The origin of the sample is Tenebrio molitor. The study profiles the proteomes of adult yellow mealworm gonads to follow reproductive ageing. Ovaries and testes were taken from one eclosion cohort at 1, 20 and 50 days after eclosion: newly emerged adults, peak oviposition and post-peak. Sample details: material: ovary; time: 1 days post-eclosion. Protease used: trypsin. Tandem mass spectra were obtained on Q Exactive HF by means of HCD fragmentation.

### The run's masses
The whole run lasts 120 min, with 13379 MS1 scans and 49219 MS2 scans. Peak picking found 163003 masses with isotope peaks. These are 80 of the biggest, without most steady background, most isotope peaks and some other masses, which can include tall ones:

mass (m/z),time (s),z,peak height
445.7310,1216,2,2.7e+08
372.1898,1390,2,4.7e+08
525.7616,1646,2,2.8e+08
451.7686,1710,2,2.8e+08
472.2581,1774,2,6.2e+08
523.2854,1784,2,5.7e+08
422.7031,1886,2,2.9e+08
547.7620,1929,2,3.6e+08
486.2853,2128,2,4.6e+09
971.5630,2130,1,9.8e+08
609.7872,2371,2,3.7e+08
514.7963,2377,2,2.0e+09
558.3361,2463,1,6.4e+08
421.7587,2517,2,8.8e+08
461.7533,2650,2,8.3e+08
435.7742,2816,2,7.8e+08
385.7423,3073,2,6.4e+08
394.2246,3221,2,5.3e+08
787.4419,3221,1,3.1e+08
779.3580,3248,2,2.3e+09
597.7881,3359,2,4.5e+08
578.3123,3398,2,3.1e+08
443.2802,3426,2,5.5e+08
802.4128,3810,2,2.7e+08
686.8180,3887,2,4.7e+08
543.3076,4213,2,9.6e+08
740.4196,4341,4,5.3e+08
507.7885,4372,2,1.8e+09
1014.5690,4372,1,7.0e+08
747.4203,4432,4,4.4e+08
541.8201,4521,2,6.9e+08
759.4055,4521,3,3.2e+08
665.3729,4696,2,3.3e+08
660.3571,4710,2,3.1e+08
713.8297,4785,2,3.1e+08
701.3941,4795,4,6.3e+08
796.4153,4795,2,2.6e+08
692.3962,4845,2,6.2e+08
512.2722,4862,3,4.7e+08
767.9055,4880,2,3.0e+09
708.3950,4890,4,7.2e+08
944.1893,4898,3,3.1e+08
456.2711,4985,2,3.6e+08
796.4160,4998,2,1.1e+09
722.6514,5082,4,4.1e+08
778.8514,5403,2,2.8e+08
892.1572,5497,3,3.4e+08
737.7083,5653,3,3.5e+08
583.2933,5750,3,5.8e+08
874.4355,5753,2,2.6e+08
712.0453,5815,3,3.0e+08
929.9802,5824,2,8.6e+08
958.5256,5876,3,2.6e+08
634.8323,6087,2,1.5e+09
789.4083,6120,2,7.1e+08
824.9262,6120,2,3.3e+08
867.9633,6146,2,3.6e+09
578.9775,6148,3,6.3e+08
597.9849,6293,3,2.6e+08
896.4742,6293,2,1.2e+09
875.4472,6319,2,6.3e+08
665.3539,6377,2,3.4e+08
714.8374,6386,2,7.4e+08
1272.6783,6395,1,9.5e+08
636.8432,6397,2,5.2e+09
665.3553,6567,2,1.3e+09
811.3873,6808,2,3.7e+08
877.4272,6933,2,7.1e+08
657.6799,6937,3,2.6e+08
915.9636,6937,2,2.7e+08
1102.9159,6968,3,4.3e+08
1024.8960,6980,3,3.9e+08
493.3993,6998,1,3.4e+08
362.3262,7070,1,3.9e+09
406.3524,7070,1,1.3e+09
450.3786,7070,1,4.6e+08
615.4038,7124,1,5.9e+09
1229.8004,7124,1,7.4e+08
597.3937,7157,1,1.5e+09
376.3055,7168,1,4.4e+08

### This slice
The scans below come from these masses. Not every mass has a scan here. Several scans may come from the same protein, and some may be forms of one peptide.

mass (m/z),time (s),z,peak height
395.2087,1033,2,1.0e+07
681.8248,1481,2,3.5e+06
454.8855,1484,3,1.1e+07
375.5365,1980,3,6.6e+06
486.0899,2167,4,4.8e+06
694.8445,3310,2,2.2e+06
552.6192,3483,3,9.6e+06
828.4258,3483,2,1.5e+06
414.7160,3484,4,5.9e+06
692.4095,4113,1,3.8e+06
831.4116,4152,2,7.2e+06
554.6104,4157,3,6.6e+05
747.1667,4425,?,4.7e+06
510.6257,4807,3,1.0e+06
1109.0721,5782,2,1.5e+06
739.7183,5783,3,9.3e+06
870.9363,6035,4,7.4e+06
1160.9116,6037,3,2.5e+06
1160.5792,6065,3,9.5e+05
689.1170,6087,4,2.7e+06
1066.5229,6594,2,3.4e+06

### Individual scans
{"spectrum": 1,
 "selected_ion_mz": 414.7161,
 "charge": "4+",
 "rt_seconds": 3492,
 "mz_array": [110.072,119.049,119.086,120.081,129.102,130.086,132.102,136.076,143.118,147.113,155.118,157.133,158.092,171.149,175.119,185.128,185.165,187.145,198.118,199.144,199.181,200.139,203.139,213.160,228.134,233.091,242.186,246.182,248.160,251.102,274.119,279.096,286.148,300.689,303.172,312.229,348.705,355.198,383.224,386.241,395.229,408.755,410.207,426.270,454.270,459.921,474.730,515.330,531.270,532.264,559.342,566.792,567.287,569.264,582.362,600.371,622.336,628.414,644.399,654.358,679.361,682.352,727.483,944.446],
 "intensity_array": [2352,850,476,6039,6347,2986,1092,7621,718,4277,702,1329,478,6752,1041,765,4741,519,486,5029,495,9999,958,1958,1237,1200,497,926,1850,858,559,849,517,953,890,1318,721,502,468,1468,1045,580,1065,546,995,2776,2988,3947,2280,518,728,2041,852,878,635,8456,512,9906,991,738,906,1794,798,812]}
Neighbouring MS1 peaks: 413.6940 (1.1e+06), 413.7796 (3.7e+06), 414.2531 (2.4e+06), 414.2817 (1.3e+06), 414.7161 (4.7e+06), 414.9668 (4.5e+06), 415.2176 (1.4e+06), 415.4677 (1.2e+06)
Proposed peptide: YDPREEGLHELAVK
Match confidence: fairly confident, 90%
Annotated peaks: 136.08 [immonium Y], 129.10 [y1-H2O], 147.11 [y1], 130.09 [y1-NH3], 459.92 [y12(3+)], 110.07 [immonium H], 410.21 [prec-H2O(4+)], 246.18 [y2], 251.10 [a2], 279.10 [b2], 559.34 [y5], 348.71 [y6(2+)]
Likely interfering peptide: VVLVLAGR, charge 2, m/z 413.78; its peaks: 175.12 [y1], 199.14 [b2], 312.23 [b3], 515.33 [y5], 628.41 [y6], 727.48 [y7]

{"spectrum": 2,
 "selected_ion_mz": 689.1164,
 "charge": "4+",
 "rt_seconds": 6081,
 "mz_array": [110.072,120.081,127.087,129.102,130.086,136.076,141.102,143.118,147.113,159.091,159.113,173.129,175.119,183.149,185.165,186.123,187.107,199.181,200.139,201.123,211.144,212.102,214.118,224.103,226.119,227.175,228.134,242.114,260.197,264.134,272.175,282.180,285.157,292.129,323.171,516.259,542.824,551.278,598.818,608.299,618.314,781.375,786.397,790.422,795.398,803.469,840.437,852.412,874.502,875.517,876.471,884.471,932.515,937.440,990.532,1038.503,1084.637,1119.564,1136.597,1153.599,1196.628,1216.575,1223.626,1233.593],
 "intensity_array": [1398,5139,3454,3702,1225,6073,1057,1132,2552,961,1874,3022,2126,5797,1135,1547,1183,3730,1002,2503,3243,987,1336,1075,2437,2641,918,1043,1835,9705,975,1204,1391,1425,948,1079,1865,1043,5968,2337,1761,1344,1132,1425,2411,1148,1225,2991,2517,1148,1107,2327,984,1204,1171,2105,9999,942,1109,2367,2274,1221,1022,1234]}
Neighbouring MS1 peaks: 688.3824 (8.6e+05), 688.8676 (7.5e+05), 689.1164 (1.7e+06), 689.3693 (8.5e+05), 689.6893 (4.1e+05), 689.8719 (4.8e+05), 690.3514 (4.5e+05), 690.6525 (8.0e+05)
Proposed peptide: QTFRPLNFDNIPLPSTGGHVTAEIK via the M+1 peak
Match confidence: tentative, 60%
Annotated peaks: 598.82 [y12(2+)], 120.08 [immonium F], 129.10 [y1-H2O], 147.11 [y1], 608.30 [b10-H2O(2+)], 1196.63 [y12], 260.20 [y2], 110.07 [immonium H], 1233.59 [b10], 130.09 [y1-NH3], 840.44 [b7-NH3], 1216.58 [b10-NH3], 516.26 [b4-NH3], 551.28 [b9-H2O(2+)], 212.10 [b2-H2O], 1119.56 [b9]

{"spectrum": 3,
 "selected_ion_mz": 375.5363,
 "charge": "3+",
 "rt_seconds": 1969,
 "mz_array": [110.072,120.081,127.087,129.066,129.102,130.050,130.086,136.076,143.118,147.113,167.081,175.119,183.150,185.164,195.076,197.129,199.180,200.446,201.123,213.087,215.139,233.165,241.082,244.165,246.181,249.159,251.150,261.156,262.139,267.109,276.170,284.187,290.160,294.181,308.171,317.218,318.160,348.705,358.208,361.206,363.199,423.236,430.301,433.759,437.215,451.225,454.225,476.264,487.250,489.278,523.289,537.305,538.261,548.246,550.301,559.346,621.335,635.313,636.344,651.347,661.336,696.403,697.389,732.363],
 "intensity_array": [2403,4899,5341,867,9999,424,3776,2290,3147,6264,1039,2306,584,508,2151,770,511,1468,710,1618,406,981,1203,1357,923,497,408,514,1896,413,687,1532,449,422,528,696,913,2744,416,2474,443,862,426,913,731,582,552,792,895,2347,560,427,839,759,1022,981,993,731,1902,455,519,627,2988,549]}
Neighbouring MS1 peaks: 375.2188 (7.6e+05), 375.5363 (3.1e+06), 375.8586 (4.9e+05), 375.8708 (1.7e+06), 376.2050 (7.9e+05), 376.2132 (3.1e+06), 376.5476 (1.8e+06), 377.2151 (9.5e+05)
Against scan 1, this peptide measures about 531.25 Da lighter. Shared peaks include that scan's y1, y2, y5 and y6(2+).
Proposed peptide: EEGLHELAVK
Match confidence: confident, 99%
Annotated peaks: 129.10 [y1-H2O], 147.11 [y1], 130.09 [y1-NH3], 348.71 [y6(2+)], 110.07 [immonium H], 489.28 [y9-H2O(2+)], 241.08 [b2-H2O], 559.35 [y5], 246.18 [y2], 433.76 [y8(2+)], 548.25 [b5-H2O], 437.22 [EGLH internal], 317.22 [y3], 696.40 [y6], 308.17 [GLH internal], 430.30 [y4]

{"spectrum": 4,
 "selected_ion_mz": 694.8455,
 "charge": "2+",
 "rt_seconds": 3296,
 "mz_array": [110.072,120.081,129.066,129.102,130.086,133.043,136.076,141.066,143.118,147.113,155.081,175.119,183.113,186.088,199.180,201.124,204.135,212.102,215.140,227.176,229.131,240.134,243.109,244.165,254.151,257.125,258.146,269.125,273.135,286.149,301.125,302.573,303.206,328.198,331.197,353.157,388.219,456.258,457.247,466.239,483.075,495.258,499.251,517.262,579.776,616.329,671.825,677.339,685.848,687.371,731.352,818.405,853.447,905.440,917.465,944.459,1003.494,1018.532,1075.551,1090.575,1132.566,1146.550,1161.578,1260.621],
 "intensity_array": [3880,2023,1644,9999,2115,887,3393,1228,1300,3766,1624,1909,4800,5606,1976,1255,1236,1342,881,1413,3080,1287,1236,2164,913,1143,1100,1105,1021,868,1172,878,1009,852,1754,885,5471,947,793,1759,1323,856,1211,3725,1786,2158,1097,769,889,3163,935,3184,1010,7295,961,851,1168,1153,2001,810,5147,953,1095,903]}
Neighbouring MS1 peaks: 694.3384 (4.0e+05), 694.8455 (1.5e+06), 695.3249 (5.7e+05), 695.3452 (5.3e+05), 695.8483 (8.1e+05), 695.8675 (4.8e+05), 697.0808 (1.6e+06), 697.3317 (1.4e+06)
Proposed peptide: GAGAGGLSMAVEGPSK
Match confidence: confident, 99%
Annotated peaks: 129.10 [y1-H2O], 905.44 [y9], 186.09 [b3], 388.22 [y4], 1132.57 [y12], 183.11 [LS-H2O internal], 147.11 [y1], 517.26 [y5], 818.41 [y8], 687.37 [y7], 229.13 [a4], 616.33 [y6], 130.09 [y1-NH3], 1075.55 [y11], 466.24 [b7-H2O], 331.20 [y3], 129.07 [b2], 155.08 [GP internal], 240.13 [GLS-H2O internal], 201.12 [LS internal], 243.11 [GAGG internal], 499.25 [y5-H2O], 1018.53 [y10], 257.13 [b4], 258.15 [GLS internal], 1260.62 [y14], 685.85 [prec-H2O(2+)], 353.16 [b6-H2O]

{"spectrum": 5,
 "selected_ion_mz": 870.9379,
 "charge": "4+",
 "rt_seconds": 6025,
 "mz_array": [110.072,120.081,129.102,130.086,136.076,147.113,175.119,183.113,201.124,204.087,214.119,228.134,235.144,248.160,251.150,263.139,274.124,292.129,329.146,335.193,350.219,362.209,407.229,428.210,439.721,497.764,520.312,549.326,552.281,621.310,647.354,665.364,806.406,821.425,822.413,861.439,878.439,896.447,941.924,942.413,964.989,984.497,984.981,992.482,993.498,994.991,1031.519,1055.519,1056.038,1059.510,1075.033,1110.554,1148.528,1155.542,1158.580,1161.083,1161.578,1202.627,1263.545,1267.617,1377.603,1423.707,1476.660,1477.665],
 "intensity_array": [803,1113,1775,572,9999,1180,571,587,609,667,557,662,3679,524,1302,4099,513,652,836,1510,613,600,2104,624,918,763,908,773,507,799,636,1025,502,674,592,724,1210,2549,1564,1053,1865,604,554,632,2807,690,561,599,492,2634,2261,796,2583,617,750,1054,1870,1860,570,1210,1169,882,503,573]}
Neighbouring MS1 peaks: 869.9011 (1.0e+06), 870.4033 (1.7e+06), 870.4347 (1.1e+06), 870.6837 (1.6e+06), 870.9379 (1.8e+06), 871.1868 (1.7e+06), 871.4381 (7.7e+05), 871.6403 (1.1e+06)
Proposed peptide: IHVDSISSGYVTAYGPGLTHGVSGEPSNFTISTK via the M+2 peak
Match confidence: confident, 99%
Annotated peaks: 136.08 [immonium Y], 263.14 [YV internal], 235.14 [YV-CO internal], 993.50 [y20(2+)], 1059.51 [b10], 896.45 [b9], 1075.03 [y21(2+)], 1161.58 [y23(2+) iso1], 964.99 [y19(2+)], 129.10 [y1-H2O], 335.19 [y3], 251.15 [b2], 1267.62 [y12], 878.44 [b9-H2O], 147.11 [y1], 120.08 [immonium F], 1161.08 [y23(2+)], 665.36 [b6], 439.72 [b9-H2O(2+)], 1423.71 [y14], 110.07 [immonium H], 621.31 [b12-H2O(2+)], 1110.55 [y22(2+)], 549.33 [y5], 497.76 [y9(2+)], 1158.58 [b11], 292.13 [AYG internal], 647.35 [b6-H2O], 350.22 [b3], 201.12 [SI internal], 984.50 [y20-H2O(2+)], 362.21 [FTI internal], 822.41 [y16-H2O(2+)], 183.11 [SI-H2O internal], 130.09 [y1-NH3], 1031.52 [a10], 984.98 [y20-NH3(2+)], 248.16 [y2], 552.28 [b5]

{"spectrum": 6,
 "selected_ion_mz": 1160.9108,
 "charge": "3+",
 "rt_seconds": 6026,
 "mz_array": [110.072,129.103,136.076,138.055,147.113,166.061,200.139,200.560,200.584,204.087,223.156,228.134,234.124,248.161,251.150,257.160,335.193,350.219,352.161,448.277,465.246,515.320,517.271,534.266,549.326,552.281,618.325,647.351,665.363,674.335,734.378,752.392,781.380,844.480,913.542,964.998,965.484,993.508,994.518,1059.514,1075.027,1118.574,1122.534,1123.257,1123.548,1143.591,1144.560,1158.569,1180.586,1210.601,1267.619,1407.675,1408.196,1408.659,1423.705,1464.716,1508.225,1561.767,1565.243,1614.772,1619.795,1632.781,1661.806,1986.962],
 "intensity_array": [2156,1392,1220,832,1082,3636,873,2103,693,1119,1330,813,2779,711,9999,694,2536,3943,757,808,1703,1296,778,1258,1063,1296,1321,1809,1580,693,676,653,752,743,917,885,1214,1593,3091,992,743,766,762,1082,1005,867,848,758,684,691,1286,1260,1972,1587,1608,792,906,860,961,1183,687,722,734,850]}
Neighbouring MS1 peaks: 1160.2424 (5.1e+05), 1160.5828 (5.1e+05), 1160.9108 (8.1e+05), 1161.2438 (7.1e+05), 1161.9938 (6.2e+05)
Proposed peptide: IHVDSISSGYVTAYGPGLTHGVSGEPSNFTISTK via the M+2 peak
Match confidence: confident, 99%
Annotated peaks: 251.15 [b2], 350.22 [b3], 994.52 [y9], 335.19 [y3], 110.07 [immonium H], 647.35 [b6-H2O], 465.25 [b4], 1423.71 [y14], 993.51 [y20(2+)], 665.36 [b6], 129.10 [y1-H2O], 223.16 [a2], 552.28 [b5], 1267.62 [y12], 1407.68 [y28(2+)], 534.27 [b5-H2O], 136.08 [immonium Y], 1614.77 [y32(2+)], 147.11 [y1], 549.33 [y5], 1123.55 [y10], 1059.51 [b10], 1565.24 [y31(2+)], 965.00 [y19(2+)], 448.28 [y4], 1158.57 [b11], 352.16 [HVD internal], 1075.03 [y21(2+)], 1661.81 [y16], 248.16 [y2], 1210.60 [y24(2+)], 1180.59 [y11], 734.38 [b7-H2O], 752.39 [b7]

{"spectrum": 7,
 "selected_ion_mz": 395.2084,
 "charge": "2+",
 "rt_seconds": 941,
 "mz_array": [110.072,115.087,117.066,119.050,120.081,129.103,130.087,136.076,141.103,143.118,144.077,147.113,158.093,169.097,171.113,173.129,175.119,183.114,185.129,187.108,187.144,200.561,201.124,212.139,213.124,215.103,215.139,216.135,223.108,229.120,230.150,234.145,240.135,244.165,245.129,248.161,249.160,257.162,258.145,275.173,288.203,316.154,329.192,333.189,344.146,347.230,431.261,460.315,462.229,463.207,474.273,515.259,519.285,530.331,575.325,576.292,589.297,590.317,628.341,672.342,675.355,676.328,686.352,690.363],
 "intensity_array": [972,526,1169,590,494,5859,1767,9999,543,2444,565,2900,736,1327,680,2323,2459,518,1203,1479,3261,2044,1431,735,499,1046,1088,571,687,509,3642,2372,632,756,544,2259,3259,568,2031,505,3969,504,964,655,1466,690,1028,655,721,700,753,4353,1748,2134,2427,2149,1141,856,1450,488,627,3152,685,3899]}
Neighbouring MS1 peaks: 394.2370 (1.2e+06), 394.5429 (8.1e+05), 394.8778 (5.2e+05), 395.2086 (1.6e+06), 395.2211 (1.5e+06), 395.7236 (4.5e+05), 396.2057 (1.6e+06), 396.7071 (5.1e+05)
Proposed peptide: ISDADIR
Match confidence: fairly confident, 95%
Annotated peaks: 288.20 [y2], 676.33 [y6], 175.12 [y1], 173.13 [a2], 201.12 [b2], 589.30 [y5], 474.27 [y4], 158.09 [y1-NH3], 183.11 [b2-H2O], 316.15 [b3]

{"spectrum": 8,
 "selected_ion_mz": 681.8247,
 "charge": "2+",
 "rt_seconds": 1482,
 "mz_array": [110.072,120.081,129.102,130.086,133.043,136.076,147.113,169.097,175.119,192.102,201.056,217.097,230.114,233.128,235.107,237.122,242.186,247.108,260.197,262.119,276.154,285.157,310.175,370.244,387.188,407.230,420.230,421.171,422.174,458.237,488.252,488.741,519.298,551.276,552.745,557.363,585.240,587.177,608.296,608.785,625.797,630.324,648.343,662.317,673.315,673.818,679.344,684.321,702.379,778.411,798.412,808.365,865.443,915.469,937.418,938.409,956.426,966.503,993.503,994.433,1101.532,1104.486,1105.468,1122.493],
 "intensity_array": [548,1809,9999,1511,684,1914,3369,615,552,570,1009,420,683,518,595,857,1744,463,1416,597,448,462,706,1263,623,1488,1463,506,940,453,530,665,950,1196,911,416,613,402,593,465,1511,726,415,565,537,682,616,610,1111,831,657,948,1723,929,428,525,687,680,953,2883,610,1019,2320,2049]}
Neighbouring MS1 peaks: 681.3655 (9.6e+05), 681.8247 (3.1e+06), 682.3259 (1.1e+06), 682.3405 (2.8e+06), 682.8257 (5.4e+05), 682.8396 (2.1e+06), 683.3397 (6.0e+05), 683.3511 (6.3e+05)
Proposed peptide: FNGEHVQGSPYK
Match confidence: confident, 99%
Annotated peaks: 129.10 [y1-H2O], 147.11 [y1], 136.08 [immonium Y], 120.08 [immonium F], 130.09 [y1-NH3], 407.23 [y3], 551.28 [y5], 915.47 [y8], 778.41 [y7], 310.18 [y2], 956.43 [b9], 673.82 [prec-NH3(2+) iso1], 679.34 [y6], 585.24 [b5], 1101.53 [y10], 684.32 [b6], 262.12 [b2], 608.30 [y11(2+)], 662.32 [y6-NH3], 110.07 [immonium H], 673.32 [prec-NH3(2+)], 938.41 [b9-H2O], 608.79 [b11(2+)], 285.16 [VQG internal], 458.24 [y8(2+)]

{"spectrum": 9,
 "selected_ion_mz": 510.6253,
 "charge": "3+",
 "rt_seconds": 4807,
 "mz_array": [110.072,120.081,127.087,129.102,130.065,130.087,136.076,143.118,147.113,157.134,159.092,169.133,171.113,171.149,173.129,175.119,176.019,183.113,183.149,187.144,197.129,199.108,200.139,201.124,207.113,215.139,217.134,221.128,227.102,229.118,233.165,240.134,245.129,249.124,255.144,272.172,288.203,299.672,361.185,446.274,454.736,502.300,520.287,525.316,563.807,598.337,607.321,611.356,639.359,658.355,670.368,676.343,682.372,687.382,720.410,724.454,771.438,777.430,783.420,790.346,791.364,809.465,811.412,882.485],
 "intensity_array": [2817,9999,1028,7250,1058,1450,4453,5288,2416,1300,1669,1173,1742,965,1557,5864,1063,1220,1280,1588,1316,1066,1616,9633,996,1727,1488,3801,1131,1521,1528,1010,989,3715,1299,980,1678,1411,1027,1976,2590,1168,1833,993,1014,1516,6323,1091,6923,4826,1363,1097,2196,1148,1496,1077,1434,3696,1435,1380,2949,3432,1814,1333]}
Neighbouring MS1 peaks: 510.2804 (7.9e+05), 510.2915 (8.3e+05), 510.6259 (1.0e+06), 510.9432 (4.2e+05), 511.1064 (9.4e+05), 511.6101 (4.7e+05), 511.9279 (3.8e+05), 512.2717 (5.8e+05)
Proposed peptide: RLPTGNIGISFTPR via the M+1 peak
Match confidence: confident, 99%
Annotated peaks: 120.08 [immonium F], 639.36 [b6], 607.32 [y5], 175.12 [y1], 777.43 [y7], 809.47 [b8], 520.29 [y4], 720.41 [y6], 255.14 [y2-NH3], 127.09 [b2-NH3(2+)], 525.32 [b5], 272.17 [y2]

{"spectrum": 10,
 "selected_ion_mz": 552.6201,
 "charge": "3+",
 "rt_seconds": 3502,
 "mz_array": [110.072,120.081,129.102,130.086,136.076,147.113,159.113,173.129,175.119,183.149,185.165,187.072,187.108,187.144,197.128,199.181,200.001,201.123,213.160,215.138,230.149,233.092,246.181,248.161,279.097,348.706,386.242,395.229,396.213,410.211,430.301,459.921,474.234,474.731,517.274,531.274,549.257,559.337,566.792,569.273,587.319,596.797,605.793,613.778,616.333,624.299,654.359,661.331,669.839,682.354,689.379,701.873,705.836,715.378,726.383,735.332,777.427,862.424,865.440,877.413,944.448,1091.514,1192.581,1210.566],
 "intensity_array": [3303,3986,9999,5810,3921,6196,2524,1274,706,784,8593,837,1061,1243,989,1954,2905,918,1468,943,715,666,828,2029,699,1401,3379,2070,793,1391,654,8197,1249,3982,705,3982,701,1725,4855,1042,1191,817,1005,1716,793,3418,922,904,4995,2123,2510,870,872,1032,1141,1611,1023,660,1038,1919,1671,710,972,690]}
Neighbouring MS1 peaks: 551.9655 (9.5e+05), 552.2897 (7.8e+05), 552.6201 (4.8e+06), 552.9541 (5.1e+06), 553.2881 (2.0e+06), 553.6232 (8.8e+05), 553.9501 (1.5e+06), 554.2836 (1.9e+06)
The same neutral mass as scan 1, at another charge and at about the same time. Recurring here: scan 1's b2, y1, y2, y5, y6(2+) and y12(3+).
Proposed peptide: YDPREEGLHELAVK
Match confidence: confident, 99%
Annotated peaks: 129.10 [y1-H2O], 459.92 [y12(3+)], 147.11 [y1], 130.09 [y1-NH3], 136.08 [immonium Y], 110.07 [immonium H], 159.11 [y3(2+)], 689.38 [y12(2+)], 682.35 [PREEGL internal], 559.34 [y5], 613.78 [b10(2+)], 348.71 [y6(2+)], 705.84 [b12(2+)], 246.18 [y2], 549.26 [b9(2+)], 279.10 [b2], 430.30 [y4]

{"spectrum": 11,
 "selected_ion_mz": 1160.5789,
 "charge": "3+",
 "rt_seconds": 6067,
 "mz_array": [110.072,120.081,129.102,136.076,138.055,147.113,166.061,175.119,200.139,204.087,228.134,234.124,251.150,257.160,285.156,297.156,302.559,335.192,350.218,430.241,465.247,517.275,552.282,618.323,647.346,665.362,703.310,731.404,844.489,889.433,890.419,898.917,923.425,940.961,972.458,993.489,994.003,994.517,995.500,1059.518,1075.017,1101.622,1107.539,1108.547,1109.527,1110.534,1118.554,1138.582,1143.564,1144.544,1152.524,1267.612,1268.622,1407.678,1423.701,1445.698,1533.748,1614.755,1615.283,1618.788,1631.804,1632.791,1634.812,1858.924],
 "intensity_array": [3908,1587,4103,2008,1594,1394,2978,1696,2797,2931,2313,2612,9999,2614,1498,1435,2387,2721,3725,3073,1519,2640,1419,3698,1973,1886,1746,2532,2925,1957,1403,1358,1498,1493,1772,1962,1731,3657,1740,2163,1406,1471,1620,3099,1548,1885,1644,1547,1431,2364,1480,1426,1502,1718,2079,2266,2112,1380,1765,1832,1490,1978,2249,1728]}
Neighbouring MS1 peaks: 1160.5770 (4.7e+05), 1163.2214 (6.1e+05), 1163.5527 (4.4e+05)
Proposed peptide: IHVDSISSGYVTAYGPGLTHGVSGEPSNFTISTK via the M+1 peak
Match confidence: fairly confident, 90%
Annotated peaks: 251.15 [b2], 129.10 [y1-H2O], 110.07 [immonium H], 350.22 [b3], 994.52 [y9], 335.19 [y3], 1059.52 [b10], 1423.70 [y14], 136.08 [immonium Y], 647.35 [b6-H2O], 993.49 [y20(2+)], 665.36 [b6], 1110.53 [y22(2+)], 1407.68 [y28(2+)], 120.08 [immonium F], 465.25 [b4], 1268.62 [y12 iso1], 1267.61 [y12], 552.28 [b5], 1075.02 [y21(2+)], 147.11 [y1]

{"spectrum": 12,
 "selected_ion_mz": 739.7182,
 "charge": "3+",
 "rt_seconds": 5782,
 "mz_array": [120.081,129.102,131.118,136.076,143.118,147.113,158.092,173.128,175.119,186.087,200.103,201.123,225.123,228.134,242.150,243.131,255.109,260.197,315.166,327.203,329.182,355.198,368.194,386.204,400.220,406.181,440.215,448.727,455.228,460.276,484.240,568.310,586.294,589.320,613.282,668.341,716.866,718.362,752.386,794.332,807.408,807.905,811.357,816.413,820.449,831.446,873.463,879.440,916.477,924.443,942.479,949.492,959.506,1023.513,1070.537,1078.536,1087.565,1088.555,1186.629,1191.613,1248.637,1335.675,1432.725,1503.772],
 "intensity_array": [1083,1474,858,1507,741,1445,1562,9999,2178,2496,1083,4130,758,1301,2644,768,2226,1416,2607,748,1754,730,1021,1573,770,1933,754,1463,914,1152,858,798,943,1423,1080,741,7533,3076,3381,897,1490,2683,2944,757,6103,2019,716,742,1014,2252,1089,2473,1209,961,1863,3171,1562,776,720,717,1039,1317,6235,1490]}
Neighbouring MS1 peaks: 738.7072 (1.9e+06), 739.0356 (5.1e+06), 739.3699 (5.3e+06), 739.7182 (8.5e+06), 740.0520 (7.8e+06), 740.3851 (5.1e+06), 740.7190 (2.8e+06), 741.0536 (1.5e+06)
Proposed peptide: SLNASIQAPSGLEEPC[+57.0215]FLKR
Match confidence: confident, 99%
Annotated peaks: 173.13 [a2], 716.87 [y12(2+)], 1432.73 [y12], 820.45 [y6], 201.12 [b2], 752.39 [y13(2+)], 1078.54 [y8], 807.91 [y14-NH3(2+)], 242.15 [IQ internal], 315.17 [b3], 186.09 [NA internal], 949.49 [y7], 175.12 [y1], 329.18 [SIQ internal], 386.20 [b4], 158.09 [y1-NH3], 807.41 [y14-H2O(2+)], 1503.77 [y13], 1335.68 [y11], 228.13 [LN internal], 120.08 [immonium F], 200.10 [QA internal], 613.28 [PSGLEE internal], 1248.64 [y10], 368.19 [b4-H2O], 916.48 [y16(2+)], 455.23 [b5-H2O], 484.24 [PSGLE internal], 568.31 [b6-H2O], 400.22 [ASIQ internal], 816.41 [y14(2+)], 668.34 [y11(2+)], 355.20 [PSGL internal], 1191.61 [y9]

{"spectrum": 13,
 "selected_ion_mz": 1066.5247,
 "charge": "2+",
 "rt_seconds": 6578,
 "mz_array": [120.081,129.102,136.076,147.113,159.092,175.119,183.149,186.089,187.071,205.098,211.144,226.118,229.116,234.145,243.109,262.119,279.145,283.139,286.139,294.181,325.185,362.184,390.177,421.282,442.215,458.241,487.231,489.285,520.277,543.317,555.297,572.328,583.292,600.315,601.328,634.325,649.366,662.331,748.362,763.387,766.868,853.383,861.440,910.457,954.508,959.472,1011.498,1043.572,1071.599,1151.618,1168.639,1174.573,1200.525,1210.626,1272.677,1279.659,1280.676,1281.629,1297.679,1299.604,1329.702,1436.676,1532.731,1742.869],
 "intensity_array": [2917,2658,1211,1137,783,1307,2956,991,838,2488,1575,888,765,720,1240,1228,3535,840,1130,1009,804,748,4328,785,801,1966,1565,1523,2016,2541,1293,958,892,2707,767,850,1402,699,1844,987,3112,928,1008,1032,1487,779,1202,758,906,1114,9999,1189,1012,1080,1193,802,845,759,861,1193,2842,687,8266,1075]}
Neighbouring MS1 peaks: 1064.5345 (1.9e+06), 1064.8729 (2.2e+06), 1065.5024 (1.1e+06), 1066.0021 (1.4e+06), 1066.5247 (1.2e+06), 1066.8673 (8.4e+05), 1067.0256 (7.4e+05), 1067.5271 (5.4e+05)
Proposed peptide: FGGQPIPGGFYTFTAEEVSK
Match confidence: confident, 99%
Annotated peaks: 1532.73 [y14], 390.18 [b4], 766.87 [y14(2+)], 120.08 [immonium F], 600.32 [b6], 129.10 [y1-H2O], 205.10 [b2], 487.23 [b5], 243.11 [GGQ internal], 262.12 [b3], 136.08 [immonium Y], 1011.50 [y9], 1174.57 [y10], 147.11 [y1], 1742.87 [y16], 910.46 [y8], 763.39 [y7], 583.29 [b6-NH3], 283.14 [GQP internal], 362.18 [a4], 234.15 [y2], 662.33 [y6]

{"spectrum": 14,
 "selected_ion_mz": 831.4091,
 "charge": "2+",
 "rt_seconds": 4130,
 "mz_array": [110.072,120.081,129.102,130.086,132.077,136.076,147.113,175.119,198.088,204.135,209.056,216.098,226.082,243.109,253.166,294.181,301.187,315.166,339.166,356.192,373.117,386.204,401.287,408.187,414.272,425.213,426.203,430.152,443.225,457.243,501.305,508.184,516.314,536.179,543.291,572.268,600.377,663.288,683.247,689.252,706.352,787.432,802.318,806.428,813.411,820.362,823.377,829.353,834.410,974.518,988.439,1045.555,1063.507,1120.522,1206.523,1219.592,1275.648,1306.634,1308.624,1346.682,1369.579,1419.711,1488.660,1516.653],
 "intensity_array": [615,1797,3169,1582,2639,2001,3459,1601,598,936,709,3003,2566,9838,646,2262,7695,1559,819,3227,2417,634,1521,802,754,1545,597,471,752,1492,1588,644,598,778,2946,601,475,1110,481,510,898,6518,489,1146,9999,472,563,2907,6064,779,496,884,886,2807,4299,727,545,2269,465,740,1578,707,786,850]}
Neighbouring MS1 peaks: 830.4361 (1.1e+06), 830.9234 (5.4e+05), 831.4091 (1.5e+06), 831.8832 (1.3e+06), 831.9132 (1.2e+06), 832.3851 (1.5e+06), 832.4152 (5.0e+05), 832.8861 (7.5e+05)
Proposed peptide: NQISVGSC[+57.0215]SEVSLPGK
Match confidence: confident, 99%
Annotated peaks: 243.11 [b2], 301.19 [y3], 147.11 [y1], 356.19 [b3], 129.10 [y1-H2O], 829.35 [b8-NH3], 1120.52 [y11], 226.08 [b2-NH3], 1306.63 [y13], 501.31 [y5], 130.09 [y1-NH3], 425.21 [b4-H2O], 204.14 [y2], 1063.51 [y10], 339.17 [b3-NH3], 414.27 [y4], 443.23 [b4], 1219.59 [y12], 1419.71 [y14], 426.20 [b4-NH3], 600.38 [y6]

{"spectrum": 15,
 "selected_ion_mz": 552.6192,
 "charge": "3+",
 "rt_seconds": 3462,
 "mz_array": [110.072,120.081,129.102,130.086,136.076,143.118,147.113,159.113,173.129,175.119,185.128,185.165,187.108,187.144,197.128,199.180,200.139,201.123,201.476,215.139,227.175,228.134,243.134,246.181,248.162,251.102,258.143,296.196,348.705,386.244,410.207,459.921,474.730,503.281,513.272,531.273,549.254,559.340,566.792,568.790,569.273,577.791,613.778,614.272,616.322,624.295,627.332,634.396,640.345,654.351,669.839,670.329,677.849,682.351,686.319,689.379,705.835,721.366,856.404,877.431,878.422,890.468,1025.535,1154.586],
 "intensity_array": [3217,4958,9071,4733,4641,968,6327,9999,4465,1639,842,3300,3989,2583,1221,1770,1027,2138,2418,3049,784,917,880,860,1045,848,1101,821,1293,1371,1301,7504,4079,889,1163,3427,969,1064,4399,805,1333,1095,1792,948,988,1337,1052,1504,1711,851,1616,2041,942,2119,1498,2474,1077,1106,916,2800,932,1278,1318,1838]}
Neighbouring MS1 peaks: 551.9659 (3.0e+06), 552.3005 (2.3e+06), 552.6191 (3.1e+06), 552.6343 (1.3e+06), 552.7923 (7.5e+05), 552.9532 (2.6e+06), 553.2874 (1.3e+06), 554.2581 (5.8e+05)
The same neutral mass as scan 1, at another charge. Recurring here: scan 1's y1, y2, y5, y6(2+) and y12(3+).
Proposed peptide: YDPREEGLHELAVK
Match confidence: confident, 99%
Annotated peaks: 159.11 [y3(2+)], 129.10 [y1-H2O], 459.92 [y12(3+)], 147.11 [y1], 130.09 [y1-NH3], 136.08 [immonium Y], 110.07 [immonium H], 689.38 [y12(2+)], 682.35 [PREEGL internal], 613.78 [b10(2+)], 348.71 [y6(2+)], 705.84 [b12(2+)], 559.34 [y5], 549.25 [b9(2+)], 246.18 [y2], 251.10 [a2]
Likely interfering peptide: SVITVEGNTLHEVQK, charge 3, m/z 551.97; its peaks: 187.11 [b2], 503.28 [y4], 640.35 [y5], 1025.54 [y9], 1154.59 [y10]

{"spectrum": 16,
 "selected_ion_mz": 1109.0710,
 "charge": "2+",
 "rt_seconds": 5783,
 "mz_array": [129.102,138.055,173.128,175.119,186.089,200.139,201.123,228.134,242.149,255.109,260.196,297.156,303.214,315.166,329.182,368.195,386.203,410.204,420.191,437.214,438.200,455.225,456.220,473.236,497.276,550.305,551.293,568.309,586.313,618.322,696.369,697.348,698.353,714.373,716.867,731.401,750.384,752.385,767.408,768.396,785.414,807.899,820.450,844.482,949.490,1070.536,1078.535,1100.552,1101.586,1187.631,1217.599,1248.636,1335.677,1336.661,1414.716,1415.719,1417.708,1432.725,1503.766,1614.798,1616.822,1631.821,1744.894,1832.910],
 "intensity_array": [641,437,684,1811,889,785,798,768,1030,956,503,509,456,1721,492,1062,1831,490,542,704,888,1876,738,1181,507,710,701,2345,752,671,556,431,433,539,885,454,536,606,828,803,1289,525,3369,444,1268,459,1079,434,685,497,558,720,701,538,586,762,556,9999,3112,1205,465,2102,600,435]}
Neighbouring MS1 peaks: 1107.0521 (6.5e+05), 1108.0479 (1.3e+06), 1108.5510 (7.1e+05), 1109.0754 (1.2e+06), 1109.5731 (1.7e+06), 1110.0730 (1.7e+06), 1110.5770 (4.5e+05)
Same neutral mass as scan 12, in a different charge state and at about the same time. Recurring here: that scan's y7, y8, y10, y11, y12, y12(2+), y13 and y13(2+).
Proposed peptide: SLNASIQAPSGLEEPC[+57.0215]FLKR
Match confidence: confident, 99%
Annotated peaks: 1432.73 [y12], 820.45 [y6], 1503.77 [y13], 568.31 [b6-H2O], 1631.82 [y14], 455.23 [b5-H2O], 386.20 [b4], 175.12 [y1], 315.17 [b3], 785.41 [b8], 949.49 [y7], 1614.80 [y14-NH3], 473.24 [b5], 1078.54 [y8], 368.20 [b4-H2O], 242.15 [IQ internal], 186.09 [NA internal], 716.87 [y12(2+)], 767.41 [b8-H2O], 768.40 [b8-NH3], 201.12 [b2], 200.14 [LN-CO internal], 228.13 [LN internal], 1415.72 [y12-H2O iso1], 1248.64 [y10], 1335.68 [y11], 173.13 [a2], 752.39 [y13(2+)], 1744.89 [y15], 1414.72 [y12-H2O], 696.37 [b7-H2O], 714.37 [b7], 807.90 [y14-NH3(2+)], 297.16 [b3-H2O], 329.18 [SIQ internal], 303.21 [y2], 1100.55 [prec-NH3(2+)], 697.35 [b7-NH3]

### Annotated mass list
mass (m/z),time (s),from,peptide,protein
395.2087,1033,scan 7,ISDADIR,Calponin-homology (CH) domain-containing protein (A0A8J6HDC3)
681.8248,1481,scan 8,FNGEHVQGSPYK,Calponin-homology (CH) domain-containing protein (A0A8J6HDC3)
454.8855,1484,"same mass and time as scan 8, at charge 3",FNGEHVQGSPYK,Calponin-homology (CH) domain-containing protein (A0A8J6HDC3)
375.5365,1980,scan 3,EEGLHELAVK,Calponin-homology (CH) domain-containing protein (A0A8J6HDC3)
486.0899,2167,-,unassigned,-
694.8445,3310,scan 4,GAGAGGLSMAVEGPSK,Calponin-homology (CH) domain-containing protein (A0A8J6HDC3)
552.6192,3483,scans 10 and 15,YDPREEGLHELAVK,Calponin-homology (CH) domain-containing protein (A0A8J6HDC3)
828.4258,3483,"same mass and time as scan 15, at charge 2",YDPREEGLHELAVK,Calponin-homology (CH) domain-containing protein (A0A8J6HDC3)
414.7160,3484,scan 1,YDPREEGLHELAVK,Calponin-homology (CH) domain-containing protein (A0A8J6HDC3)
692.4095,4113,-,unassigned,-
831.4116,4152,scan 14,NQISVGSC[+57.0215]SEVSLPGK,Calponin-homology (CH) domain-containing protein (A0A8J6HDC3)
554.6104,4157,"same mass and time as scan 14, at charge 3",NQISVGSC[+57.0215]SEVSLPGK,Calponin-homology (CH) domain-containing protein (A0A8J6HDC3)
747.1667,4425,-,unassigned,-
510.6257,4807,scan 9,RLPTGNIGISFTPR via the M+1 peak,Calponin-homology (CH) domain-containing protein (A0A8J6HDC3)
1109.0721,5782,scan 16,SLNASIQAPSGLEEPC[+57.0215]FLKR,Calponin-homology (CH) domain-containing protein (A0A8J6HDC3)
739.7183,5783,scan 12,SLNASIQAPSGLEEPC[+57.0215]FLKR,Calponin-homology (CH) domain-containing protein (A0A8J6HDC3)
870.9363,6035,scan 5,IHVDSISSGYVTAYGPGLTHGVSGEPSNFTISTK via the M+2 peak,Calponin-homology (CH) domain-containing protein (A0A8J6HDC3)
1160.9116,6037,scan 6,IHVDSISSGYVTAYGPGLTHGVSGEPSNFTISTK via the M+2 peak,Calponin-homology (CH) domain-containing protein (A0A8J6HDC3)
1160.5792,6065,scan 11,IHVDSISSGYVTAYGPGLTHGVSGEPSNFTISTK via the M+1 peak,Calponin-homology (CH) domain-containing protein (A0A8J6HDC3)
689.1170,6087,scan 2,QTFRPLNFDNIPLPSTGGHVTAEIK via the M+1 peak (uncertain),"Calponin-homology (CH) domain-containing protein (A0A8J6HDC3), if the peptide is right"
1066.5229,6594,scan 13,FGGQPIPGGFYTFTAEEVSK,Calponin-homology (CH) domain-containing protein (A0A8J6HDC3)

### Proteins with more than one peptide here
- Scans 1, 3, 4, 5, 6, 7, 8, 9, 10, 11, 12, 13, 14, 15 and 16: 10 peptides of Calponin-homology (CH) domain-containing protein (GEV33_006062, A0A8J6HDC3). These scans cover residues 1609-1628, 1699-1774 and 1827-1882 of its 2642 residues. Scan 2 may belong here too.